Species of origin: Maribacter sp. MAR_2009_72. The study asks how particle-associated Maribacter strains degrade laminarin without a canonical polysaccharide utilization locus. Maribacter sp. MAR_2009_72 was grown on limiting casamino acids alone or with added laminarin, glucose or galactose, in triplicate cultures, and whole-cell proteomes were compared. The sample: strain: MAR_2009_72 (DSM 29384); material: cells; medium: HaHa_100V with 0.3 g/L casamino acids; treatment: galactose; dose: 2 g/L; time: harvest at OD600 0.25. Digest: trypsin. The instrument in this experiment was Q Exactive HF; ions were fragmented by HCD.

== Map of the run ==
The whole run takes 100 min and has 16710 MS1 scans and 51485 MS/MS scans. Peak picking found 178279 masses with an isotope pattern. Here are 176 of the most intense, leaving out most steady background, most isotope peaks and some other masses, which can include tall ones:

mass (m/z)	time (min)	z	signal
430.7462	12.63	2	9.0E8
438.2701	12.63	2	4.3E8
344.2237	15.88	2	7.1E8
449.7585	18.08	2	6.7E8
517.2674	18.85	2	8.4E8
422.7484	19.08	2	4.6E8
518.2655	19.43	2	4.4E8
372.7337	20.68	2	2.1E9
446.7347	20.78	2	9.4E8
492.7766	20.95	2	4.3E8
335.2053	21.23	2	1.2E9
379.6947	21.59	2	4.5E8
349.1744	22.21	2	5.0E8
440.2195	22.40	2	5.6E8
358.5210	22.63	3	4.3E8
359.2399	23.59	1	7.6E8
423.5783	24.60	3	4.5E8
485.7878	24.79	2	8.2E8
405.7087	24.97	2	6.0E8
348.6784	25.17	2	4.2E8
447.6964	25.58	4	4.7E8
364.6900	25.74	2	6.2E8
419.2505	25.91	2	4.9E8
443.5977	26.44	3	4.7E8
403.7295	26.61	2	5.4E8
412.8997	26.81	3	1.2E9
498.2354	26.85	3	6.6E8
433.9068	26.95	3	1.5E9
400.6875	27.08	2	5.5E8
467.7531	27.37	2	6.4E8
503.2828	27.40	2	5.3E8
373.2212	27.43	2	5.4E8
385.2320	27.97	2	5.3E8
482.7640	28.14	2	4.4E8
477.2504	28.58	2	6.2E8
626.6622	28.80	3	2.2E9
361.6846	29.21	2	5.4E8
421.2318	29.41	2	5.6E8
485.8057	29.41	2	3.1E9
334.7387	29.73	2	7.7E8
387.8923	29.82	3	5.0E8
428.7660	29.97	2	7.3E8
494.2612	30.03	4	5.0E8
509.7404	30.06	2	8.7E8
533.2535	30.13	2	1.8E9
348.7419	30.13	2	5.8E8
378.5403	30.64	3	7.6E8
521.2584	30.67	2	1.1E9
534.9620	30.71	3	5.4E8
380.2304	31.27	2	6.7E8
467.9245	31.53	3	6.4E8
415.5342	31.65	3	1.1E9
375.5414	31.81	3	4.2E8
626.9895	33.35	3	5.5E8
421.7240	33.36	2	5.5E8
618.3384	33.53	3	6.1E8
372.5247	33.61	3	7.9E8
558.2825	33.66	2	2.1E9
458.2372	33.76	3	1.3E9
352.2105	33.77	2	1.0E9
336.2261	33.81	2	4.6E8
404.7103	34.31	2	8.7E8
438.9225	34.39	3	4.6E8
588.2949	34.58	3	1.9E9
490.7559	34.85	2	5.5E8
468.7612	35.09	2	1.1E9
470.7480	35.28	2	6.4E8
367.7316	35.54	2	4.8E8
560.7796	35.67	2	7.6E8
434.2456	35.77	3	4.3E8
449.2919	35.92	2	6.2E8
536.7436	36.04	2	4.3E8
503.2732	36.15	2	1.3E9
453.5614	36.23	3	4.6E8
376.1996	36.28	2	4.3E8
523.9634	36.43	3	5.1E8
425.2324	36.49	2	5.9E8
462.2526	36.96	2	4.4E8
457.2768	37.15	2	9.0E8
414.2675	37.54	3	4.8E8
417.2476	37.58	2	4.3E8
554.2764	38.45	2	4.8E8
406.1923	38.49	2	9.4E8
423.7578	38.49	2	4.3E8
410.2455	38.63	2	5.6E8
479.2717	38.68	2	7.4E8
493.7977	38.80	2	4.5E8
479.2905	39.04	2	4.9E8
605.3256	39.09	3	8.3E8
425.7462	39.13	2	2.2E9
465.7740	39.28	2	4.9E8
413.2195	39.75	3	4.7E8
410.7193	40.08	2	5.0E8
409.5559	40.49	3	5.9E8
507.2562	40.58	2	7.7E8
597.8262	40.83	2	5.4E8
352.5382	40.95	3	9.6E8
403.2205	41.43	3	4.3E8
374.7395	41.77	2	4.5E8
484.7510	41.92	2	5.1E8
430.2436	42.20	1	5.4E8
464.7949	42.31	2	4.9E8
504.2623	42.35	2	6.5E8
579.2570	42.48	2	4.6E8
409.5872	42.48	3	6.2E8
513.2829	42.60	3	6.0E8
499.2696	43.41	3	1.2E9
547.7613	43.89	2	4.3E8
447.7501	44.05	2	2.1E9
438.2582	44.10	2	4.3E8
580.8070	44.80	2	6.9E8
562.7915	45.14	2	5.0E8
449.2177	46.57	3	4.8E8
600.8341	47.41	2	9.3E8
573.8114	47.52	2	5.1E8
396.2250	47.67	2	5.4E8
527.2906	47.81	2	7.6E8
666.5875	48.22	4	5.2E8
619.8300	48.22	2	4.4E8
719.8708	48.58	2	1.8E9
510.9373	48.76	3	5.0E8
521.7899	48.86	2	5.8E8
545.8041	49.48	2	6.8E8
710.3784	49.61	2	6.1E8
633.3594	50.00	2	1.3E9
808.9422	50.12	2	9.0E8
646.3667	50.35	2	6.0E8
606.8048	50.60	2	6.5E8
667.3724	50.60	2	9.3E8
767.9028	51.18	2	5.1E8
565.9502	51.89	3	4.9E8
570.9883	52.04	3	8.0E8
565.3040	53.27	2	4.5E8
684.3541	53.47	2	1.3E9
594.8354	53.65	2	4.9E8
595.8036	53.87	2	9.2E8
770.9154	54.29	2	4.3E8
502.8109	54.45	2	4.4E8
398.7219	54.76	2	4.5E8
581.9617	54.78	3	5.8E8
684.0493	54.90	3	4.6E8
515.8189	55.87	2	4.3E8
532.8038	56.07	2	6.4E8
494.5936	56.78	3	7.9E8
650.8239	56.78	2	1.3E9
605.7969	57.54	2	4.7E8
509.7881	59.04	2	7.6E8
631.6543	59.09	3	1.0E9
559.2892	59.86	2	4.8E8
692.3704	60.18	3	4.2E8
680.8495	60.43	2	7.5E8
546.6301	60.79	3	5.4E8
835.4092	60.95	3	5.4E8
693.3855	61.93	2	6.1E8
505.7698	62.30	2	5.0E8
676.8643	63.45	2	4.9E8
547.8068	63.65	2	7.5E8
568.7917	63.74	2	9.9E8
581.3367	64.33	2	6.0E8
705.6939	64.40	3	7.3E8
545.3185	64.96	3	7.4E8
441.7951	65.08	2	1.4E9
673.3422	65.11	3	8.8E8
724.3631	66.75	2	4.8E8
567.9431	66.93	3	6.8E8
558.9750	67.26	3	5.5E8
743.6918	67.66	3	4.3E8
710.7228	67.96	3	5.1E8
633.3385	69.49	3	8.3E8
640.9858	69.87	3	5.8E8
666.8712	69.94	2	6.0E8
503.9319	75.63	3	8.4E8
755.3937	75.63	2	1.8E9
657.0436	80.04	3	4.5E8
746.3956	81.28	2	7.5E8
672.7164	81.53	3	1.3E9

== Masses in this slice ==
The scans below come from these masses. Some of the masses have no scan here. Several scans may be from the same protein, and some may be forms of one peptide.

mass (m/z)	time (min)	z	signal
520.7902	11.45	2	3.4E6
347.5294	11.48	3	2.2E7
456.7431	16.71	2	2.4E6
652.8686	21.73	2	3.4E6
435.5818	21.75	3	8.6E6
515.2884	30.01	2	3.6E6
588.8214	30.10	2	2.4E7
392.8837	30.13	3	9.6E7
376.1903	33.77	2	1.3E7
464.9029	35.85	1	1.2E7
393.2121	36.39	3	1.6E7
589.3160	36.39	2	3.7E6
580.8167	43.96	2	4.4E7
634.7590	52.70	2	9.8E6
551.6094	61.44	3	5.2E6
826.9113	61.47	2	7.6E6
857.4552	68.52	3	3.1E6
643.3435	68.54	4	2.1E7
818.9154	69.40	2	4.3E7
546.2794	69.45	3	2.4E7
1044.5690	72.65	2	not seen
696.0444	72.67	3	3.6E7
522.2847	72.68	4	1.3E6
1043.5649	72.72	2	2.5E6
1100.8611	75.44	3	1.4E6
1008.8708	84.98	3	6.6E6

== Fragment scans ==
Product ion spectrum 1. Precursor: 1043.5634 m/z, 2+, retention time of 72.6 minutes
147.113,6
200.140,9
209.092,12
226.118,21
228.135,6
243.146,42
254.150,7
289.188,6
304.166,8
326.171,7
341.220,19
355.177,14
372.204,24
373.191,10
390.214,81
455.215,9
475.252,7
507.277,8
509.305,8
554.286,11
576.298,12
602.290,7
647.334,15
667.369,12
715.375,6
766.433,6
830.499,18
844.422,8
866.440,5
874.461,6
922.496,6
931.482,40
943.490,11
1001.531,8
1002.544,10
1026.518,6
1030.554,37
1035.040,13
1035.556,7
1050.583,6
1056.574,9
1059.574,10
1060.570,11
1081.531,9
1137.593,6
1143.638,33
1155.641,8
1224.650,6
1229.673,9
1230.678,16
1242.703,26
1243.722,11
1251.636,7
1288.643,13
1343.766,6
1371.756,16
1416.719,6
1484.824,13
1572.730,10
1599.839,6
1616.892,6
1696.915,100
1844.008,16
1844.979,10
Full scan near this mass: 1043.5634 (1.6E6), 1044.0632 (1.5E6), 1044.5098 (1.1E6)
Explained peaks: {"y1 +K": 147.113, "y3 +AA": 289.188, "y5 +GE": 475.252, "y6 +T": 576.298, "y7 +A": 647.334, "y9 +NI": 874.461, "y10 +G": 931.482, "y11 +V": 1030.554, "y12 +I": 1143.638, "y13 +V": 1242.703, "y14 +E": 1371.756, "y15 +L": 1484.824, "y17 +PD": 1696.915, "y18^2+ +F": 922.496, "b2 +NK": 243.146, "b3 +F": 390.214, "b5 +PD": 602.290, "b6 +L": 715.375, "b7 +E": 844.422, "b8 +V": 943.490, "b9 +I": 1056.574, "b10 +V": 1155.641, "y2-H2O": 200.140, "b2-NH3": 226.118, "b3-H2O": 372.204, "b3-NH3": 373.191, "precursor-NH3^2+": 1035.040, "int NI": 228.135, "int PDL": 326.171, "int PDLE": 455.215, "int PDLEV": 554.286, "int PDLEVI": 667.369}
Best hit: NKFPDLEVIVGNIATGEAAK
Probability correct: 99%

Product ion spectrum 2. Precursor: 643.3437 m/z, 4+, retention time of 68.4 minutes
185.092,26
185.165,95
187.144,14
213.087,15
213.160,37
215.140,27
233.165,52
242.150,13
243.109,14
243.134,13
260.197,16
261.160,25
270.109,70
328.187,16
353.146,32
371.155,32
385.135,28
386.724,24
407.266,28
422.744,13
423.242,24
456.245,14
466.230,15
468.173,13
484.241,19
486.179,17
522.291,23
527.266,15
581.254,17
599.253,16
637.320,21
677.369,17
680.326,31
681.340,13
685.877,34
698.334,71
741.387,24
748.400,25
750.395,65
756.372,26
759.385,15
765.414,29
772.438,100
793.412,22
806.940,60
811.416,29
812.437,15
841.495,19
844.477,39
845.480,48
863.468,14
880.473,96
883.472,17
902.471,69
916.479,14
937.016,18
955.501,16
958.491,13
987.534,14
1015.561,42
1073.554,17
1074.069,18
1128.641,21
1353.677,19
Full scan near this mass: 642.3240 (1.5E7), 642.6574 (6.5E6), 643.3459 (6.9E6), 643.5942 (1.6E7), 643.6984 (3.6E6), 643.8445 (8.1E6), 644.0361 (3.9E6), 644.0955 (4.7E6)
Explained peaks: {"y2 +IK": 260.197, "y3 +F": 407.266, "y4 +D": 522.291, "y5 +D": 637.320, "y6 +K": 765.414, "y7 +H": 902.471, "y8 +I": 1015.561, "y9 +L": 1128.641, "y11^2+ +NQ": 685.877, "y12^2+ +E": 750.395, "y13^2+ +L": 806.940, "y14^2+ +F": 880.473, "y15^2+ +I": 937.016, "y16^2+ +T": 987.534, "y18^2+ +GD": 1073.554, "y19^3+ +P": 748.400, "b2 +IV": 213.160, "b3 +D": 328.187, "b7": 698.334, "b8 +I": 811.416, "b9 +F": 958.491, "y11-NH3^2+": 677.369, "y12-H2O^2+": 741.387, "b7-H2O": 680.326, "b8-H2O": 793.412, "a2": 185.165, "int DP-CO": 185.092, "int TI-CO": 187.144, "int DP": 213.087, "int TI": 215.140, "int IF-CO": 233.165, "int QL": 242.150, "int NQ": 243.109, "int LE": 243.134, "int IF": 261.160, "int DPG": 270.109, "int PGDT": 371.155, "int DPGD": 385.135, "int PGDTI": 484.241}
Best hit: IVDPGDTIFLENQLIHKDDFIK
Probability correct: 99%

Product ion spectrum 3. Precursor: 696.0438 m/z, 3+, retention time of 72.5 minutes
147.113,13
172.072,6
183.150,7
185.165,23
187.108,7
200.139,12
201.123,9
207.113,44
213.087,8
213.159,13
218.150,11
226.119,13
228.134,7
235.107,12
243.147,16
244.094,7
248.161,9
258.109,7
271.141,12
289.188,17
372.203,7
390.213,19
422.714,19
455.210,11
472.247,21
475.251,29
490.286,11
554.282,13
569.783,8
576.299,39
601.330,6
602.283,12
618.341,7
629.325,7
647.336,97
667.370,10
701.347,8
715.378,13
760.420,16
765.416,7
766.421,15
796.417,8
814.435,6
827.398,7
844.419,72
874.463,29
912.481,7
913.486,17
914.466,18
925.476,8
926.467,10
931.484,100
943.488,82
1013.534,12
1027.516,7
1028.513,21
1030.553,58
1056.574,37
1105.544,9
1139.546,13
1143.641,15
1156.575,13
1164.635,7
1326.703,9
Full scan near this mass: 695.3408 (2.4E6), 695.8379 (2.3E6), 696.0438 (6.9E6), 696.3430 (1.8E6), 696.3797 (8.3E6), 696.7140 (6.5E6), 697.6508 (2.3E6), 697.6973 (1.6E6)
Same neutral mass as scan 1, in a different charge state and at about the same time. Recurring here: scan 1's y3, y5, y6, y7, y9, y10, y11 and y12.
Explained peaks: {"y1 +K": 147.113, "y2 +A": 218.150, "y3 +A": 289.188, "y5 +GE": 475.251, "y6 +T": 576.299, "y7 +A": 647.336, "y8 +I": 760.420, "y9 +N": 874.463, "y10 +G": 931.484, "y11 +V": 1030.553, "y12 +I": 1143.641, "b2 +NK": 243.147, "b3 +F": 390.213, "b6 +PDL": 715.378, "b7 +E": 844.419, "b7^2+": 422.714, "b8 +V": 943.488, "b8^2+": 472.247, "b9 +I": 1056.574, "b12 +VGN": 1326.703, "y2-H2O": 200.139, "y2-NH3": 201.123, "y7-H2O": 629.325, "y10-NH3": 914.466, "y11-NH3": 1013.534, "b2-NH3": 226.119, "b3-H2O": 372.203, "b7-NH3": 827.398, "b8-H2O": 925.476, "b8-NH3": 926.467, "int GN": 172.072, "int VI-CO": 185.165, "int PD": 213.087, "int VI": 213.159, "int NI": 228.134, "int GEA": 258.109, "int VGN": 271.141, "int PDLE": 455.210, "int PDLEV": 554.282, "int PDLEVI": 667.370}
Best hit: NKFPDLEVIVGNIATGEAAK
Probability correct: 99%
Further peaks fit a co-eluting peptide: SFQDFFQLETK (2+), giving b2 235.107, y2 248.161, y4 490.286, y6 765.416, y7 912.481, y8 1027.516

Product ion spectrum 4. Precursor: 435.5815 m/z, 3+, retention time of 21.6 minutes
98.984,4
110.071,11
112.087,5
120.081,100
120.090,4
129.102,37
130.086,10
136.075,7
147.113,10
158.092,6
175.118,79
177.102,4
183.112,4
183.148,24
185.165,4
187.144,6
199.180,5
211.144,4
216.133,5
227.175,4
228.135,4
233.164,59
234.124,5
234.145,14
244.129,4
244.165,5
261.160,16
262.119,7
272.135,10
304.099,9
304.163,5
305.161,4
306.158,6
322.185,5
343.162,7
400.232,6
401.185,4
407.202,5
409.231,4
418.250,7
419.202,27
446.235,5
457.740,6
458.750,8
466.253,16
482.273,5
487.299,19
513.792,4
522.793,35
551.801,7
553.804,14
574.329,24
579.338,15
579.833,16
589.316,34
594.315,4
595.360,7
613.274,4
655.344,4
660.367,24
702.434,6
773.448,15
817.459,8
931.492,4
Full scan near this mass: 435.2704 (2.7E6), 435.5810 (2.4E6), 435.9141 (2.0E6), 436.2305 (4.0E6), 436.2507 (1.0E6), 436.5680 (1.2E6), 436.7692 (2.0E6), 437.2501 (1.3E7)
Explained peaks: {"y1 +K": 147.113, "y4 +PSR": 487.299, "y5 +S": 574.329, "y6 +K": 702.434, "y7 +D": 817.459, "y7^2+": 409.231, "y8 +N": 931.492, "y8^2+": 466.253, "y9^2+ +L": 522.793, "y10^2+ +L": 579.338, "b2 +FL": 261.160, "y1-H2O": 129.102, "y1-NH3": 130.086, "y8-NH3^2+": 457.740, "y9-H2O^2+": 513.792, "a2": 233.164, "int LL-CO": 199.180, "int KS": 216.133, "int LL": 227.175, "int LN": 228.135, "int DK": 244.129, "int LND": 343.162, "imm R-NH3": 112.087, "imm F": 120.081}
Best hit: FLLNDKSPSRK
Probability correct: 99%
Protein: Isocitrate dehydrogenase [NADP] (SAMN05192540_3379, A0A1H4T7T3, Maribacter dokdonensis)

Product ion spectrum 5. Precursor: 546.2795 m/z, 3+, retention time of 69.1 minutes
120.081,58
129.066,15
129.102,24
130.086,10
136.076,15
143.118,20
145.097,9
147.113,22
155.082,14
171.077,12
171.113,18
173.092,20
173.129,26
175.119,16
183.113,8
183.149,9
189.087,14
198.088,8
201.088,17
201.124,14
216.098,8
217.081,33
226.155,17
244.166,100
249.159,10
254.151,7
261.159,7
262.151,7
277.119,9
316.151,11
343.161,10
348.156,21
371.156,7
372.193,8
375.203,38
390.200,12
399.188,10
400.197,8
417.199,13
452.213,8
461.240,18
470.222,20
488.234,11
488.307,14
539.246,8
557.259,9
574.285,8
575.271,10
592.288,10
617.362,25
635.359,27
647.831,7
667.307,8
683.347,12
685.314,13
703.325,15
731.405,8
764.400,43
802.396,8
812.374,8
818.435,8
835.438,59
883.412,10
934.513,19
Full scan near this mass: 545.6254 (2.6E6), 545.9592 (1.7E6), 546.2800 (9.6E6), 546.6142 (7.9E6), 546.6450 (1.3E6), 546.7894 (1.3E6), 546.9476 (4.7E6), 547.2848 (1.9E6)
Explained peaks: {"y1 +K": 147.113, "y2 +P": 244.166, "y3 +M": 375.203, "y5 +FI": 635.359, "y6 +E": 764.400, "y7 +A": 835.438, "y8 +V": 934.513, "b2 +TD": 217.081, "b3 +V": 316.151, "b4 +T": 417.199, "b5 +A": 488.234, "b6 +S": 575.271, "b7 +Q": 703.325, "b8 +V": 802.396, "y1-H2O": 129.102, "y1-NH3": 130.086, "y2-H2O": 226.155, "b4-H2O": 399.188, "b5-H2O": 470.222, "b6-H2O": 557.259, "b7-H2O": 685.314, "a2": 189.087, "int VA-CO": 143.118, "int TA-CO": 145.097, "int TA-H2O": 155.082, "int VA": 171.113, "int TA": 173.092, "int VT-CO": 173.129, "int VT-H2O": 183.113, "int SQ-H2O": 198.088, "int AE": 201.088, "int VT": 201.124, "int SQ": 216.098, "int FI": 261.159, "int EF": 277.119, "int AEF": 348.156, "int EFI-H2O": 372.193, "int EFI": 390.200, "int AEFI": 461.240, "imm F": 120.081}
Best hit: TDVTASQVAEFIMPK
Probability correct: 99%

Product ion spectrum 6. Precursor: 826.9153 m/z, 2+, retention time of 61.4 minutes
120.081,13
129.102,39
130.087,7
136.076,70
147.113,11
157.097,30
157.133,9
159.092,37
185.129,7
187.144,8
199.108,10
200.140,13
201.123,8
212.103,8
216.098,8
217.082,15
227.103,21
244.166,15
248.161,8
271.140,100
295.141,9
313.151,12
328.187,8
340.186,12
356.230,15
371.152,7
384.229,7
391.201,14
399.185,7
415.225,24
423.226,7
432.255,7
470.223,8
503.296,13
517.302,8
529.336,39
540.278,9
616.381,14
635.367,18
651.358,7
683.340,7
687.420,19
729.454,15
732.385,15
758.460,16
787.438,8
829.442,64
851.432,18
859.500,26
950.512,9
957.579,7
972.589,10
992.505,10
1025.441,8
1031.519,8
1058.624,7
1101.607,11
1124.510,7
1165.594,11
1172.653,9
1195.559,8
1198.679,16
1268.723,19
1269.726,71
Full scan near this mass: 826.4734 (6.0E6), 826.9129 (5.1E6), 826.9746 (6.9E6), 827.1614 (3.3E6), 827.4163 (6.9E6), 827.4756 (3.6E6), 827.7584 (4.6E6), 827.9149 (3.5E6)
Relative to scan 5, the neutral mass is about 16.00 Da heavier. Shared peaks include scan 5's b2, y1 and y2. Moved by the same mass: that scan's y3 to 391.201, y5 to 651.358, y7 to 851.432.
Explained peaks: {"y1 +K": 147.113, "y2 +P": 244.166, "y3 +M(+15.99)": 391.201, "y5 +FI": 651.358, "y7 +AE": 851.432, "y10 +SQV": 1165.594, "b2 +TD": 217.082, "y1-H2O": 129.102, "y1-NH3": 130.087, "y7-CH4SO": 787.438, "b4-H2O": 399.185, "b5-H2O": 470.223, "imm F": 120.081}
Best hit: TDVTASQVAEFIM(+15.99)PK
Probability correct: 90%
Further peaks fit a co-eluting peptide: GVNLPNTNISLPALTK (2+), giving b2 157.097, y2 248.161, b3 271.140, y5 529.336, y7 729.454, y12 1268.723

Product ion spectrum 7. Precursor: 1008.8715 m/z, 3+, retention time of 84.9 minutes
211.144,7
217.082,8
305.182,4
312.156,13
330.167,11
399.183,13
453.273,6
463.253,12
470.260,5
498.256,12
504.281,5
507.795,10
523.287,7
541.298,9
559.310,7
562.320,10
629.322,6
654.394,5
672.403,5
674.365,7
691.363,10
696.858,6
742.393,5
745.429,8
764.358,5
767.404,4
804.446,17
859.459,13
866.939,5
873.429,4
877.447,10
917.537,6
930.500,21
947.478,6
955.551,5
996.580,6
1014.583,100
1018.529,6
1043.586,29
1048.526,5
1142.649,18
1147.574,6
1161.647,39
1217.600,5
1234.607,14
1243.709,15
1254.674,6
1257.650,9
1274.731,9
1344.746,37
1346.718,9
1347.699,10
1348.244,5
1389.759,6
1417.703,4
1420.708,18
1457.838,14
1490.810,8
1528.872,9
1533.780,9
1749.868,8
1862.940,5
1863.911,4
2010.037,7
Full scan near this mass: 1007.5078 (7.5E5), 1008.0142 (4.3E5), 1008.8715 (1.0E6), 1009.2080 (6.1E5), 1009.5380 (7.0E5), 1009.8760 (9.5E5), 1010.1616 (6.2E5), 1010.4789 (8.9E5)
Explained peaks: {"y3 +SAK": 305.182, "y5 +GT": 463.253, "y6 +V": 562.320, "y7 +E": 691.363, "y8 +L": 804.446, "y9 +I": 917.537, "y10 +P": 1014.583, "y10^2+": 507.795, "y11 +F": 1161.647, "y12 +L": 1274.731, "y13 +D": 1389.759, "y14 +T": 1490.810, "y23^2+": 1254.674, "y25^2+ +SV": 1347.699, "b2 +DT": 217.082, "b3 +I": 330.167, "b9": 873.429, "b12 +LRD": 1257.650, "b12^2+": 629.322, "b13 +Y": 1420.708, "b14 +L": 1533.780, "b14^2+": 767.404, "b16 +TD": 1749.868, "b17 +L": 1862.940, "b18 +F": 2010.037, "y10-H2O": 996.580, "b3-H2O": 312.156, "b4-H2O": 399.183, "b5-H2O": 498.256, "b16-NH3^2+": 866.939, "int PI": 211.144, "int PILE": 453.273}
Best hit: DTISVSGNVLRDYLTDLFPILEVGTSAK via the M+1 peak
Probability correct: 99%
Protein: Isocitrate dehydrogenase [NADP] (SAMN05192540_3379, A0A1H4T7T3, Maribacter dokdonensis)

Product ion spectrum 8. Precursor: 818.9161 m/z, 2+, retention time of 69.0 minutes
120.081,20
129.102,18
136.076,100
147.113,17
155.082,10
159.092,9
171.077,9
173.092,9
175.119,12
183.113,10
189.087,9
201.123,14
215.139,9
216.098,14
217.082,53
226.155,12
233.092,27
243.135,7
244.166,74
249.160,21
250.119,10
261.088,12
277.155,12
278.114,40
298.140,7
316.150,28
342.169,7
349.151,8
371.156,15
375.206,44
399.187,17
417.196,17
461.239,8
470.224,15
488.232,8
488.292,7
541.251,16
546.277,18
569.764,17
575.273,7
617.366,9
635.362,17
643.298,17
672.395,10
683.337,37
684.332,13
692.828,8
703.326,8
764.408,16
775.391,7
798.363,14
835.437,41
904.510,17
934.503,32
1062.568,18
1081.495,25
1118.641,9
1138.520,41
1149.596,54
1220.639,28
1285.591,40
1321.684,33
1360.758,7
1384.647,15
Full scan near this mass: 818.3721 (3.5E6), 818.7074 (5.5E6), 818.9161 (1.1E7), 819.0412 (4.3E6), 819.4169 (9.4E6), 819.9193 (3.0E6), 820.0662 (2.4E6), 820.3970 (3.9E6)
Same neutral mass as scan 5, in a different charge state and at about the same time. Recurring here: scan 5's b7, y1, y2, y3, y5, y6, y7 and y8.
Explained peaks: {"y1 +K": 147.113, "y2 +P": 244.166, "y3 +M": 375.206, "y4 +I": 488.292, "y5 +F": 635.362, "y6 +E": 764.408, "y7 +A": 835.437, "y8 +V": 934.503, "y9 +Q": 1062.568, "y10 +S": 1149.596, "y11 +A": 1220.639, "y12 +T": 1321.684, "b2 +TD": 217.082, "b3 +V": 316.150, "b4 +T": 417.196, "b5 +A": 488.232, "b6 +S": 575.273, "b7 +Q": 703.326, "y1-H2O": 129.102, "y2-H2O": 226.155, "b3-H2O": 298.140, "b4-H2O": 399.187, "b5-H2O": 470.224, "a2": 189.087, "int TA-H2O": 155.082, "int TA": 173.092, "int VT-H2O": 183.113, "int VT": 201.123, "int SQ": 216.098, "int AEFI": 461.239, "imm F": 120.081}
Best hit: TDVTASQVAEFIMPK
Probability correct: 99%

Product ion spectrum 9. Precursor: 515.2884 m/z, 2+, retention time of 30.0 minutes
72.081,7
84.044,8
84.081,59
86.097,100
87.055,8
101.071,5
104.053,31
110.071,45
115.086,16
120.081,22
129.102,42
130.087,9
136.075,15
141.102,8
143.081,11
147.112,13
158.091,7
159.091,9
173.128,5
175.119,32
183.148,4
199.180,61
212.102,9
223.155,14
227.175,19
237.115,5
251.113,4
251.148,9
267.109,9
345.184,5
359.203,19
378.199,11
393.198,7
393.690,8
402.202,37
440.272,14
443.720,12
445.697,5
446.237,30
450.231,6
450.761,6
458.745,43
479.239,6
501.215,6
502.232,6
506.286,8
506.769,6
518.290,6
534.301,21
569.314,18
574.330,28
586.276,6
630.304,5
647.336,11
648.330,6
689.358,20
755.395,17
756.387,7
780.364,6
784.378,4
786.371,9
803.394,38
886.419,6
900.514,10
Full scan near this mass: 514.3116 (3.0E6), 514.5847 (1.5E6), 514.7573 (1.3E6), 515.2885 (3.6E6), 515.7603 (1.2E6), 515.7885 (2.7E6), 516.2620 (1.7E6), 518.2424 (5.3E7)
Explained peaks: {"y1 +R": 175.119, "y3 +PS": 359.203, "y4 +S": 446.237, "y5 +K": 574.330, "y6 +D": 689.358, "y6^2+": 345.184, "y7 +N": 803.394, "y7^2+": 402.202, "y8^2+ +L": 458.745, "b2 +LL": 227.175, "y1-NH3": 158.091, "y7-NH3": 786.371, "y7-H2O^2+": 393.198, "y7-NH3^2+": 393.690, "y8-NH3^2+": 450.231, "a2": 199.180, "precursor-H2O^2+": 506.286, "precursor-NH3^2+": 506.769, "imm K-NH3": 84.081, "imm L/I": 86.097, "imm N": 87.055}
Best hit: LLNDKSPSR
Probability correct: 99%
Protein: Isocitrate dehydrogenase [NADP] (SAMN05192540_3379, A0A1H4T7T3, Maribacter dokdonensis)

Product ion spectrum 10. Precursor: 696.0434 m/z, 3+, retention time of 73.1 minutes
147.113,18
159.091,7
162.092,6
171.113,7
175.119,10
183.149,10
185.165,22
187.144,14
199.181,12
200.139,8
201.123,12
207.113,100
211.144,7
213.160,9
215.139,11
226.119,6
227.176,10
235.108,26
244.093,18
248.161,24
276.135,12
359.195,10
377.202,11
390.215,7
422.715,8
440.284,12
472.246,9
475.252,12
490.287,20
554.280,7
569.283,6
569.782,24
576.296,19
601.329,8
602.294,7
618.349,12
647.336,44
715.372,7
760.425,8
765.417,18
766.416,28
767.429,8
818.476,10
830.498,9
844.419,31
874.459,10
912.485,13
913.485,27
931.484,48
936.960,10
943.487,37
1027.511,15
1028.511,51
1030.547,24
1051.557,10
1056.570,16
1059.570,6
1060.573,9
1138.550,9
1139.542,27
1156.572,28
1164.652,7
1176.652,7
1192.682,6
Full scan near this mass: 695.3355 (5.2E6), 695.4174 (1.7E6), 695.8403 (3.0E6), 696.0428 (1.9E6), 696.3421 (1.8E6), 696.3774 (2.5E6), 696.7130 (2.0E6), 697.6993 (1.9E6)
Same precursor as scan 3. Shared peaks include scan 3's y1, y5, y6, y7, y8, y9, y10 and y11.
Explained peaks: {"y1 +K": 147.113, "y5": 475.252, "y6 +T": 576.296, "y7 +A": 647.336, "y8 +I": 760.425, "y9 +N": 874.459, "y10 +G": 931.484, "y11 +V": 1030.547, "b3 +NKF": 390.215, "b5 +PD": 602.294, "b6 +L": 715.372, "b7 +E": 844.419, "b7^2+": 422.715, "b8 +V": 943.487, "b8^2+": 472.246, "b9 +I": 1056.570, "y2-H2O": 200.139, "y2-NH3": 201.123, "y10-H2O": 913.485, "b2-NH3": 226.119, "int PDLEV": 554.280}
Best hit: NKFPDLEVIVGNIATGEAAK
Probability correct: 99%
Further peaks fit a co-eluting peptide: SFQDFFQLETK (2+), giving b2 235.108, y2 248.161, y3 377.202, y4 490.287, y5 618.349, y6 765.417, y7 912.485, y8 1027.511

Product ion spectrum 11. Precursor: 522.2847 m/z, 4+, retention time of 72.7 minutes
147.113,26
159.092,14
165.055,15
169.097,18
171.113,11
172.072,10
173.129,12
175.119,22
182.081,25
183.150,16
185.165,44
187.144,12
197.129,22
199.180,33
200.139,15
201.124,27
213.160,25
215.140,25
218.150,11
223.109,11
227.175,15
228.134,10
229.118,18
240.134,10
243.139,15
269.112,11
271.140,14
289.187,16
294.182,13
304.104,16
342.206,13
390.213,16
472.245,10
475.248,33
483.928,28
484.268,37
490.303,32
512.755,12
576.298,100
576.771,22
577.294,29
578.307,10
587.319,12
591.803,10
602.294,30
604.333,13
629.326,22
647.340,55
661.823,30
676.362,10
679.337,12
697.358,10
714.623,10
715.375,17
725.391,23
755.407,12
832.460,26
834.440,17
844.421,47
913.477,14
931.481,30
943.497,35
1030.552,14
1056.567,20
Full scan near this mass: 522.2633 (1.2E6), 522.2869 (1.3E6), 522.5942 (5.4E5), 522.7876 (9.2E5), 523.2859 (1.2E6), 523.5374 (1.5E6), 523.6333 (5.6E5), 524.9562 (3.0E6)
The same neutral mass as scan 3, in a different charge state and at about the same time. Recurring here: scan 3's y1, y2, y3, y5, y6, y7, y10 and y11.
Explained peaks: {"y1 +K": 147.113, "y2 +A": 218.150, "y3 +A": 289.187, "y5 +GE": 475.248, "y6 +T": 576.298, "y7 +A": 647.340, "y10 +GNI": 931.481, "y11 +V": 1030.552, "b3 +NKF": 390.213, "b5 +PD": 602.294, "b6 +L": 715.375, "b7 +E": 844.421, "b8 +V": 943.497, "b8^2+": 472.245, "b9 +I": 1056.567, "y2-H2O": 200.139, "y2-NH3": 201.124, "y7-H2O": 629.326, "y10-H2O": 913.477, "b6-H2O": 697.358, "int VGN": 271.140}
Best hit: NKFPDLEVIVGNIATGEAAK
Probability correct: 99%

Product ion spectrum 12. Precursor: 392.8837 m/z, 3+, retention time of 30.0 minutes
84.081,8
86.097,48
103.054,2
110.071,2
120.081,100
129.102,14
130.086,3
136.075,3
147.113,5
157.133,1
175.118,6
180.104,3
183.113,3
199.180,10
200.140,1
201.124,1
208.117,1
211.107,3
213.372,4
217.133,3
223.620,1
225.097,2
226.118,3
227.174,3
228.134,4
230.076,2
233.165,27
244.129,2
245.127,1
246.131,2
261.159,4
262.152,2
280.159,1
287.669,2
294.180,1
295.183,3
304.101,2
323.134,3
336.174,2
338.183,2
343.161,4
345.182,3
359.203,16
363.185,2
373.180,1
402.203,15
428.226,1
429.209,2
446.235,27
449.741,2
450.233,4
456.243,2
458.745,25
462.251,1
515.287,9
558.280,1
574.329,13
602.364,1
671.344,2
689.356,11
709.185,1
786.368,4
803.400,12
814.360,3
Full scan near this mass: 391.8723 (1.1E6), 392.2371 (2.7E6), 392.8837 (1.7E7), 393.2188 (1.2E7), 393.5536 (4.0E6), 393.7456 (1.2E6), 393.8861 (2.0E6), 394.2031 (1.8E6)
Relative to scan 4, this peptide measures about 128.09 Da lighter. The peaks in common include that scan's b2. Moved by the same mass, divided by the ion's charge: scan 4's y4 to 359.203 (y3 here), y5 to 446.235 (y4 here), y6 to 574.329 (y5 here), y7 to 689.356 (y6 here), y7^2+ to 345.182 (y6^2+ here).
Explained peaks: {"y1 +R": 175.118, "y2 +S": 262.152, "y3 +P": 359.203, "y3^2+": 180.104, "y4 +S": 446.235, "y4^2+": 223.620, "y5 +K": 574.329, "y5^2+": 287.669, "y6 +D": 689.356, "y6^2+": 345.182, "y7 +N": 803.400, "y7^2+": 402.203, "y8^2+ +L": 458.745, "y9^2+ +L": 515.287, "b2 +FL": 261.159, "y2-NH3": 245.127, "y4-H2O": 428.226, "y4-NH3": 429.209, "y6-H2O": 671.344, "y6-H2O^2+": 336.174, "y7-NH3": 786.368, "y8-NH3^2+": 450.233, "b8-NH3^2+": 449.741, "a2": 233.165, "int LL-CO": 199.180, "int LN-CO": 200.140, "int LL": 227.174, "int LN": 228.134, "int ND": 230.076, "int DK": 244.129, "int LND": 343.161, "int LLND": 456.243, "imm K-NH3": 84.081, "imm L/I": 86.097, "imm F": 120.081}
Best hit: FLLNDKSPSR
Probability correct: 99%
Protein: Isocitrate dehydrogenase [NADP] (SAMN05192540_3379, A0A1H4T7T3, Maribacter dokdonensis)

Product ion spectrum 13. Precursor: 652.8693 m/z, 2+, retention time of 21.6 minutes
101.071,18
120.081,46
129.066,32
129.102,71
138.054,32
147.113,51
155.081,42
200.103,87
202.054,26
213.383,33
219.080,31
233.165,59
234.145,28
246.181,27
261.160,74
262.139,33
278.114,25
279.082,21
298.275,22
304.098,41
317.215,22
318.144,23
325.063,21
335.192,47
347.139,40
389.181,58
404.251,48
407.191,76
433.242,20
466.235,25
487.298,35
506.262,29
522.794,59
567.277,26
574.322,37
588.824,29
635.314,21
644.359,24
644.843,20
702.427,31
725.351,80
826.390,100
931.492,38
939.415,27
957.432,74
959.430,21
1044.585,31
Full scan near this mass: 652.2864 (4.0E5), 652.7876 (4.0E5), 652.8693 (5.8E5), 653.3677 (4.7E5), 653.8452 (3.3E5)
Same neutral mass as scan 4, in a different charge state and at about the same time. Recurring here: that scan's b2, y1, y4, y6, y8 and y9^2+.
Explained peaks: {"y1 +K": 147.113, "y4 +PSR": 487.298, "y6 +KS": 702.427, "y8 +ND": 931.492, "y9 +L": 1044.585, "y9^2+": 522.794, "b2 +FL": 261.160, "y1-H2O": 129.102, "a2": 233.165, "precursor-NH3^2+": 644.359, "imm F": 120.081}
Best hit: FLLNDKSPSRK
Probability correct: 99%
Protein: Isocitrate dehydrogenase [NADP] (SAMN05192540_3379, A0A1H4T7T3, Maribacter dokdonensis)

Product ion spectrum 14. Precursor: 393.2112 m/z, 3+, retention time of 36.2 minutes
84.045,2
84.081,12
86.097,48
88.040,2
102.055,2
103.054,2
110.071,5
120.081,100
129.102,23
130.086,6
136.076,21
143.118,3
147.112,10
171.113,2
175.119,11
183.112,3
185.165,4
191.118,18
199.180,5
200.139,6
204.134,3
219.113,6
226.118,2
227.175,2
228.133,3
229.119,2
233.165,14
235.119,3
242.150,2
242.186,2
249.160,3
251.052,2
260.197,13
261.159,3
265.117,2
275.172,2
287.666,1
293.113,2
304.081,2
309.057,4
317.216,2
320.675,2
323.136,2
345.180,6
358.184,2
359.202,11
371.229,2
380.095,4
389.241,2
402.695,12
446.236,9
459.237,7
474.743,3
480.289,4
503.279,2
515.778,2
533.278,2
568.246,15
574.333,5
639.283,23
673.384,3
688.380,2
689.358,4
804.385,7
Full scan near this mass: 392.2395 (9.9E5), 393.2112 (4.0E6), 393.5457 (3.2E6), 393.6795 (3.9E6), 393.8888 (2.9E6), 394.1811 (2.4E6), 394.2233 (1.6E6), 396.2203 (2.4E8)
Relative to scan 12, the neutral mass is about 0.98 Da heavier. Recurring here: that scan's b2, y1, y3, y4, y5, y5^2+, y6 and y6^2+. Shifted by that mass, divided by the ion's charge: that scan's y7 to 804.385, y7^2+ to 402.695, y8^2+ to 459.237, y9^2+ to 515.778.
Explained peaks: {"y1 +R": 175.119, "y3 +PS": 359.202, "y4 +S": 446.236, "y5 +K": 574.333, "y5^2+": 287.666, "y6 +D": 689.358, "y6^2+": 345.180, "y7 +N(+0.98)": 804.385, "y7^2+": 402.695, "y8^2+ +L": 459.237, "y9^2+ +L": 515.778, "b2 +FL": 261.159, "b6-NH3^2+": 358.184, "a2": 233.165, "int LL-CO": 199.180, "int LL": 227.175, "int LN(+0.98)": 229.119, "imm K-NH3": 84.081, "imm L/I": 86.097, "imm D": 88.040, "imm F": 120.081}
Best hit: FLLN(+0.98)DKSPSR
Probability correct: 99%
Protein: Isocitrate dehydrogenase [NADP] (SAMN05192540_3379, A0A1H4T7T3, Maribacter dokdonensis)

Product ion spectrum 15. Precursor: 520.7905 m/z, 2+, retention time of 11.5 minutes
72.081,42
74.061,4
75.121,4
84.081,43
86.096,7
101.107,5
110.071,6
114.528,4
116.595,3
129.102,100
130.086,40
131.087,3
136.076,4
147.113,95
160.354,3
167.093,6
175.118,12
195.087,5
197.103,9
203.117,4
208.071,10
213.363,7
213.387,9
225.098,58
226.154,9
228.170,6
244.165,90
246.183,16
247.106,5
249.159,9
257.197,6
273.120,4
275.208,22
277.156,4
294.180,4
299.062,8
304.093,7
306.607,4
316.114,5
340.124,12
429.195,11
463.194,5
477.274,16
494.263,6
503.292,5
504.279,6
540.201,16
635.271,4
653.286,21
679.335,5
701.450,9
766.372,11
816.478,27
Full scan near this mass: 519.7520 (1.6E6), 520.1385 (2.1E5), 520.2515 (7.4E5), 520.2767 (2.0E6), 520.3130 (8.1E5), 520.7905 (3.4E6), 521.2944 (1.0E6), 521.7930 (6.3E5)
Explained peaks: {"y1 +K": 147.113, "y2 +K": 275.208, "y6": 701.450, "y7 +D": 816.478, "y8^2+ +H": 477.274, "b2 +SH": 225.098, "b3 +D": 340.124, "b5 +AE": 540.201, "b6 +L": 653.286, "b7 +I": 766.372, "y1-H2O": 129.102, "y1-NH3": 130.086, "y2-H2O": 257.197, "b6-H2O": 635.271, "a2": 197.103, "int DAE": 316.114, "int DAEL": 429.195, "imm K-NH3": 84.081, "imm L/I": 86.096, "imm K": 101.107, "imm H": 110.071}
Best hit: SHDAELIKK
Probability correct: 99%
Protein: Isocitrate dehydrogenase [NADP] (SAMN05192540_3379, A0A1H4T7T3, Maribacter dokdonensis)

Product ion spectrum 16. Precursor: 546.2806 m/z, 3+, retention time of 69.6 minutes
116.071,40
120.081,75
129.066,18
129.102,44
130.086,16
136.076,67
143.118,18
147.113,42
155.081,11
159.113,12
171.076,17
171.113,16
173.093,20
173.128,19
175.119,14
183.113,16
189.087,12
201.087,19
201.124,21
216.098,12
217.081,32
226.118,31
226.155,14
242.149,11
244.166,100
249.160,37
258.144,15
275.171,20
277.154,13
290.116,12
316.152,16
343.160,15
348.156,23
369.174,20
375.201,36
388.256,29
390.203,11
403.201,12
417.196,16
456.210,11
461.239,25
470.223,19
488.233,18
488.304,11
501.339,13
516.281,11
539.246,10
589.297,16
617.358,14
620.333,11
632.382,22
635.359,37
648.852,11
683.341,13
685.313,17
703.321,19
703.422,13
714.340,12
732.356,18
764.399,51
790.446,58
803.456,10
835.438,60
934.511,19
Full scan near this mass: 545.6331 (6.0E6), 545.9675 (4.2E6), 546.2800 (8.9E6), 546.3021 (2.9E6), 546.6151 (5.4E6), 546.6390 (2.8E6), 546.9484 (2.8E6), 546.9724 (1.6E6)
The same neutral mass as scan 8, at another charge. Recurring here: scan 8's b7, y1, y2, y3, y5, y6, y7 and y8.
Explained peaks: {"y1 +K": 147.113, "y2 +P": 244.166, "y3 +M": 375.201, "y5 +FI": 635.359, "y6 +E": 764.399, "y7 +A": 835.438, "y8 +V": 934.511, "b2 +TD": 217.081, "b3 +V": 316.152, "b4 +T": 417.196, "b5 +A": 488.233, "b7 +SQ": 703.321, "y1-H2O": 129.102, "y1-NH3": 130.086, "y2-H2O": 226.155, "b5-H2O": 470.223, "b7-H2O": 685.313, "a2": 189.087, "int AEF": 348.156, "int EFI": 390.203, "int AEFI": 461.239, "imm F": 120.081}
Best hit: TDVTASQVAEFIMPK
Probability correct: 99%

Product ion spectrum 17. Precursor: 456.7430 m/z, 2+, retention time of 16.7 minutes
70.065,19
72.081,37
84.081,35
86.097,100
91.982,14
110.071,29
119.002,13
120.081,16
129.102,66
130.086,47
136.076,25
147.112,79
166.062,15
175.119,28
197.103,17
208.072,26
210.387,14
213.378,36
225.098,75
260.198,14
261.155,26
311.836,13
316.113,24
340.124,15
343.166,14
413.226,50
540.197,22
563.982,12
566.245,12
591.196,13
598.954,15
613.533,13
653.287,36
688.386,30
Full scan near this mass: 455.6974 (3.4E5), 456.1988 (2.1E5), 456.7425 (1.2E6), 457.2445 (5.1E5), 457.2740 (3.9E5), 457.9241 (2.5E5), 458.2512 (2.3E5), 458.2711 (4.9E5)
Against scan 15, the neutral mass is about 128.09 Da lighter. The peaks in common include that scan's b2, b3, b6 and y1. Shifted by that mass, divided by the ion's charge: that scan's y7 to 688.386 (y6 here), y8^2+ to 413.226 (y7^2+ here).
Explained peaks: {"y1 +K": 147.112, "y2 +I": 260.198, "y6": 688.386, "y7^2+ +H": 413.226, "b2 +SH": 225.098, "b3 +D": 340.124, "b6 +AEL": 653.287, "y1-H2O": 129.102, "y1-NH3": 130.086, "a2": 197.103, "int DAE": 316.113, "imm K-NH3": 84.081, "imm L/I": 86.097, "imm H": 110.071}
Best hit: SHDAELIK
Probability correct: 99%
Protein: Isocitrate dehydrogenase [NADP] (SAMN05192540_3379, A0A1H4T7T3, Maribacter dokdonensis)

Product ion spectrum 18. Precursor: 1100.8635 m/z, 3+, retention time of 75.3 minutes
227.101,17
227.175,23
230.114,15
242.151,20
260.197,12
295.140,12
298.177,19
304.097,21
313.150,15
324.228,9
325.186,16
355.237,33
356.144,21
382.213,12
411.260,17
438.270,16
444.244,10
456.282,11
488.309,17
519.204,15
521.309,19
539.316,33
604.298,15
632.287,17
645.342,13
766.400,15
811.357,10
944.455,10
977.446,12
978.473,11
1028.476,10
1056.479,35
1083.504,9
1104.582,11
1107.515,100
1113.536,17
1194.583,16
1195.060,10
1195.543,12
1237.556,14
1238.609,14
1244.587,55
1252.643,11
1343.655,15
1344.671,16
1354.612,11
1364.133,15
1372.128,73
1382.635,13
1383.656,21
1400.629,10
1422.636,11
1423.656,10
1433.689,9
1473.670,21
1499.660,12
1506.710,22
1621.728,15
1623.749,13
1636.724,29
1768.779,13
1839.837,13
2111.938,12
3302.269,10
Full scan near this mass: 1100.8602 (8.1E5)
Explained peaks: {"y2 +LK": 260.197, "y4 +EV": 488.309, "y6 +YD": 766.400, "y9 +PED": 1107.515, "y10 +H": 1244.587, "y11 +V": 1343.655, "y12 +Y": 1506.710, "y13 +D": 1621.728, "y13^2+": 811.357, "y14 +F": 1768.779, "y15 +A": 1839.837, "y16^2+ +N": 977.446, "y18 +GT": 2111.938, "y18^2+": 1056.479, "y23^2+": 1372.128, "y24^2+ +T": 1422.636, "b2 +IL": 227.175, "b3 +Q": 355.237, "b4 +T": 456.282, "b4-H2O": 438.270, "b5-H2O": 539.316, "int PE": 227.101, "int QT": 230.114, "int LQ": 242.151, "int PEE": 356.144, "int LQTT": 444.244, "int PEEY": 519.204, "int PEEYL": 632.287}
Best hit: ILQTTPEEYLGTNAFDYVHPEDYDEVLK via the M+1 peak
Probability correct: 99%

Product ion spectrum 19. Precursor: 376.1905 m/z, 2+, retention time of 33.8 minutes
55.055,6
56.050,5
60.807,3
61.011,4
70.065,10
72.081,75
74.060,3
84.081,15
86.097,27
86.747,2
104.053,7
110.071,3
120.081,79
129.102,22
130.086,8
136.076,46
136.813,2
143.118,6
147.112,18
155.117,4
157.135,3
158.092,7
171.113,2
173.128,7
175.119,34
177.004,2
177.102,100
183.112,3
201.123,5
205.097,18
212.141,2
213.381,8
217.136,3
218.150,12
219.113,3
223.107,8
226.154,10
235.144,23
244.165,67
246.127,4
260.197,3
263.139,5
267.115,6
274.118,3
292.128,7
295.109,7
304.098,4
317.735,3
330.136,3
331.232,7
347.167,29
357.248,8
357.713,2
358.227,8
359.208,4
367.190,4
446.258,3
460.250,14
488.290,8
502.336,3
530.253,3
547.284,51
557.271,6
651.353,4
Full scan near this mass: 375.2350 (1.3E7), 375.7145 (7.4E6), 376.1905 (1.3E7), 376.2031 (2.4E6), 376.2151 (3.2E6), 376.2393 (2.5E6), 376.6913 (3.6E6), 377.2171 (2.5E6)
Explained peaks: no assignments
Best hit: none found

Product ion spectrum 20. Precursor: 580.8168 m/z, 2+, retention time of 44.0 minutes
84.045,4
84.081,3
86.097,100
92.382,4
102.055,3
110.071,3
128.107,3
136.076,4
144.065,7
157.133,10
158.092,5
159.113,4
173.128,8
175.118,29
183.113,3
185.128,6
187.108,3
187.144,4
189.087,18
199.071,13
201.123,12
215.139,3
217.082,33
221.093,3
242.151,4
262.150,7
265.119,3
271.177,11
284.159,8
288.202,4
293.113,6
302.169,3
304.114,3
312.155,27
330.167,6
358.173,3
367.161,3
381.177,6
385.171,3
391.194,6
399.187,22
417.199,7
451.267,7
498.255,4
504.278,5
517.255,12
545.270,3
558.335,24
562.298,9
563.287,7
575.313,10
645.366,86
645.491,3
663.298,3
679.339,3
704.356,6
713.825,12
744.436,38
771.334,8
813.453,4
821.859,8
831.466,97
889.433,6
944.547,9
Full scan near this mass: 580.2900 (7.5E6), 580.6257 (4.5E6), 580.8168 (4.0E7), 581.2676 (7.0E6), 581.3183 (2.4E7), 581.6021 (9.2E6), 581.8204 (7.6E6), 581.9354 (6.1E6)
Explained peaks: {"y1 +R": 175.118, "y2 +L": 288.202, "y5 +GNV": 558.335, "y6 +S": 645.366, "y7 +V": 744.436, "y8 +S": 831.466, "y9 +I": 944.547, "b2 +DT": 217.082, "b3 +I": 330.167, "b4 +S": 417.199, "y1-NH3": 158.092, "y2-NH3": 271.177, "y8-H2O": 813.453, "b2-H2O": 199.071, "b3-H2O": 312.155, "b4-H2O": 399.187, "b5-H2O": 498.255, "a2": 189.087, "a3": 302.169, "int SV-CO": 159.113, "int IS-CO": 173.128, "int IS-H2O": 183.113, "int SV": 187.108, "int TI-CO": 187.144, "int IS": 201.123, "int TI": 215.139, "int VSGN": 358.173, "imm L/I": 86.097}
Best hit: DTISVSGNVLR
Probability correct: 99%
Protein: Isocitrate dehydrogenase [NADP] (SAMN05192540_3379, A0A1H4T7T3, Maribacter dokdonensis)

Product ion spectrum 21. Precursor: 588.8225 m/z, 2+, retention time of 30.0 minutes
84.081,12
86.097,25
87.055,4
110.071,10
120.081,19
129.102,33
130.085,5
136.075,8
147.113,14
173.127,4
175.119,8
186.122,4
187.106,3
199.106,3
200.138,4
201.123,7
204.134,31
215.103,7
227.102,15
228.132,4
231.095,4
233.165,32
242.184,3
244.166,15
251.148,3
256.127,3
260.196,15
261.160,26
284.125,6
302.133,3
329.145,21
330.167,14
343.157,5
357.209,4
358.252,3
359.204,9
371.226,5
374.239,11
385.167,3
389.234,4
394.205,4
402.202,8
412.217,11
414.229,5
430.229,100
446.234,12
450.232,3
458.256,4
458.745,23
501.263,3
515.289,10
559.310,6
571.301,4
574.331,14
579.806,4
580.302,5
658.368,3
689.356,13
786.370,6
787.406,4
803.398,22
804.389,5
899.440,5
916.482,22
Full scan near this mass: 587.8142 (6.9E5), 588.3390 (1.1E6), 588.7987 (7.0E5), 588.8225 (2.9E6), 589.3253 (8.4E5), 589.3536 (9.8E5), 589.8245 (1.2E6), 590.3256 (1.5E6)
The same neutral mass as scan 12, at another charge and at about the same time. The peaks in common include that scan's y3, y4, y5, y6, y7, y7^2+, y8^2+ and y9^2+.
Explained peaks: {"y1 +R": 175.119, "y3 +PS": 359.204, "y4 +S": 446.234, "y5 +K": 574.331, "y6 +D": 689.356, "y7 +N": 803.398, "y7^2+": 402.202, "y8 +L": 916.482, "y8^2+": 458.745, "y9^2+ +L": 515.289, "b2 +FL": 261.160, "b3 +L": 374.239, "y7-NH3": 786.370, "y8-NH3^2+": 450.232, "a2": 233.165, "precursor-NH3^2+": 580.302, "int LN-CO": 200.138, "int LN": 228.132, "imm K-NH3": 84.081, "imm L/I": 86.097, "imm N": 87.055, "imm F": 120.081}
Best hit: FLLNDKSPSR
Probability correct: 99%
Protein: Isocitrate dehydrogenase [NADP] (SAMN05192540_3379, A0A1H4T7T3, Maribacter dokdonensis)

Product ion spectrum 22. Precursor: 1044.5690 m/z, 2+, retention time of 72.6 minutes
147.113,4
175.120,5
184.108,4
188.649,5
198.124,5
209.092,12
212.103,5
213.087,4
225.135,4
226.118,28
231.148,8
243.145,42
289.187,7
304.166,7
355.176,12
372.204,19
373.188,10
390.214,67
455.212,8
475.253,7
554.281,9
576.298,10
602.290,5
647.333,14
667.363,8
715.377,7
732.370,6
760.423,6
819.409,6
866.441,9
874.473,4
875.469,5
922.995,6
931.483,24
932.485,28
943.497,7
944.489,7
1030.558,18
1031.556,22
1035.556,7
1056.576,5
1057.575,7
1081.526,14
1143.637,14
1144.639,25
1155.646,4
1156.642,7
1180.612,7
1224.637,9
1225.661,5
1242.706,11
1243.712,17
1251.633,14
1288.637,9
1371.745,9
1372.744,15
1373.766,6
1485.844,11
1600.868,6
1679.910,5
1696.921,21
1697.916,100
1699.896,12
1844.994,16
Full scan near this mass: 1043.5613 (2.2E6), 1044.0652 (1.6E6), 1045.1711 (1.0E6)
Explained peaks: {"y1 +K": 147.113, "y3 +AA": 289.187, "y5 +GE": 475.253, "y6 +T": 576.298, "y7 +A": 647.333, "y8 +I": 760.423, "y9 +N": 874.473, "y10 +G": 931.483, "y11 +V": 1030.558, "y12 +I": 1143.637, "y13 +V": 1242.706, "y14 +E": 1371.745, "y17 +PDL": 1696.921, "b2 +NK": 243.145, "b3 +F": 390.214, "b5 +PD": 602.290, "b6 +L": 715.377, "b8 +EV": 943.497, "b9 +I": 1056.576, "b10 +V": 1155.646, "y13-NH3": 1225.661, "y17-NH3": 1679.910, "b2-H2O": 225.135, "b2-NH3": 226.118, "b3-H2O": 372.204, "b3-NH3": 373.188, "int PD": 213.087, "int PDLE": 455.212, "int PDLEV": 554.281, "int PDLEVI": 667.363, "y9 iso1": 875.469, "y10 iso1": 932.485, "y11 iso1": 1031.556, "b9 iso1": 1057.575, "y12 iso1": 1144.639, "b10 iso1": 1156.642, "y13 iso1": 1243.712, "y14 iso1": 1372.744, "y17 iso1": 1697.916}
Best hit: NKFPDLEVIVGNIATGEAAK via the M+2 peak
Probability correct: 99%

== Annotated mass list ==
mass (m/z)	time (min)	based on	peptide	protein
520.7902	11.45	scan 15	SHDAELIKK	Isocitrate dehydrogenase [NADP] (A0A1H4T7T3)
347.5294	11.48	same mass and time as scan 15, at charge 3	SHDAELIKK	Isocitrate dehydrogenase [NADP] (A0A1H4T7T3)
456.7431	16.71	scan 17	SHDAELIK	Isocitrate dehydrogenase [NADP] (A0A1H4T7T3)
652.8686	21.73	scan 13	FLLNDKSPSRK	Isocitrate dehydrogenase [NADP] (A0A1H4T7T3)
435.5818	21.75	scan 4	FLLNDKSPSRK	Isocitrate dehydrogenase [NADP] (A0A1H4T7T3)
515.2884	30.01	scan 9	LLNDKSPSR	Isocitrate dehydrogenase [NADP] (A0A1H4T7T3)
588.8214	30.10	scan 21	FLLNDKSPSR	Isocitrate dehydrogenase [NADP] (A0A1H4T7T3)
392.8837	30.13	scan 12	FLLNDKSPSR	Isocitrate dehydrogenase [NADP] (A0A1H4T7T3)
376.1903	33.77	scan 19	not assigned	-
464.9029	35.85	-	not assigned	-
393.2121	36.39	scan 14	FLLN(+0.98)DKSPSR	Isocitrate dehydrogenase [NADP] (A0A1H4T7T3)
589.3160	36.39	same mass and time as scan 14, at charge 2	FLLN(+0.98)DKSPSR	Isocitrate dehydrogenase [NADP] (A0A1H4T7T3)
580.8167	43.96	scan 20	DTISVSGNVLR	Isocitrate dehydrogenase [NADP] (A0A1H4T7T3)
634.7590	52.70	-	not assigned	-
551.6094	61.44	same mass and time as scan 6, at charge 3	TDVTASQVAEFIM(+15.99)PK	-
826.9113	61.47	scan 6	TDVTASQVAEFIM(+15.99)PK	-
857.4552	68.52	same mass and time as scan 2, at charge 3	IVDPGDTIFLENQLIHKDDFIK	-
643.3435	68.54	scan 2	IVDPGDTIFLENQLIHKDDFIK	-
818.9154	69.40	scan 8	TDVTASQVAEFIMPK	-
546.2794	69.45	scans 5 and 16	TDVTASQVAEFIMPK	-
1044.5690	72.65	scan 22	NKFPDLEVIVGNIATGEAAK via the M+2 peak	-
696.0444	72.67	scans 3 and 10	NKFPDLEVIVGNIATGEAAK	-
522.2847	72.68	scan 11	NKFPDLEVIVGNIATGEAAK	-
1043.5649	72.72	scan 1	NKFPDLEVIVGNIATGEAAK	-
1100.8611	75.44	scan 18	ILQTTPEEYLGTNAFDYVHPEDYDEVLK via the M+1 peak	-
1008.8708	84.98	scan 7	DTISVSGNVLRDYLTDLFPILEVGTSAK via the M+1 peak	Isocitrate dehydrogenase [NADP] (A0A1H4T7T3)

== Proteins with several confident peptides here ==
- Scans 4, 7, 9, 12, 13, 14, 15, 17, 20 and 21: 7 peptides of Isocitrate dehydrogenase [NADP] (SAMN05192540_3379, A0A1H4T7T3, Maribacter dokdonensis). These scans cover residues 491-499, 535-562 and 638-648 of its 738 residues.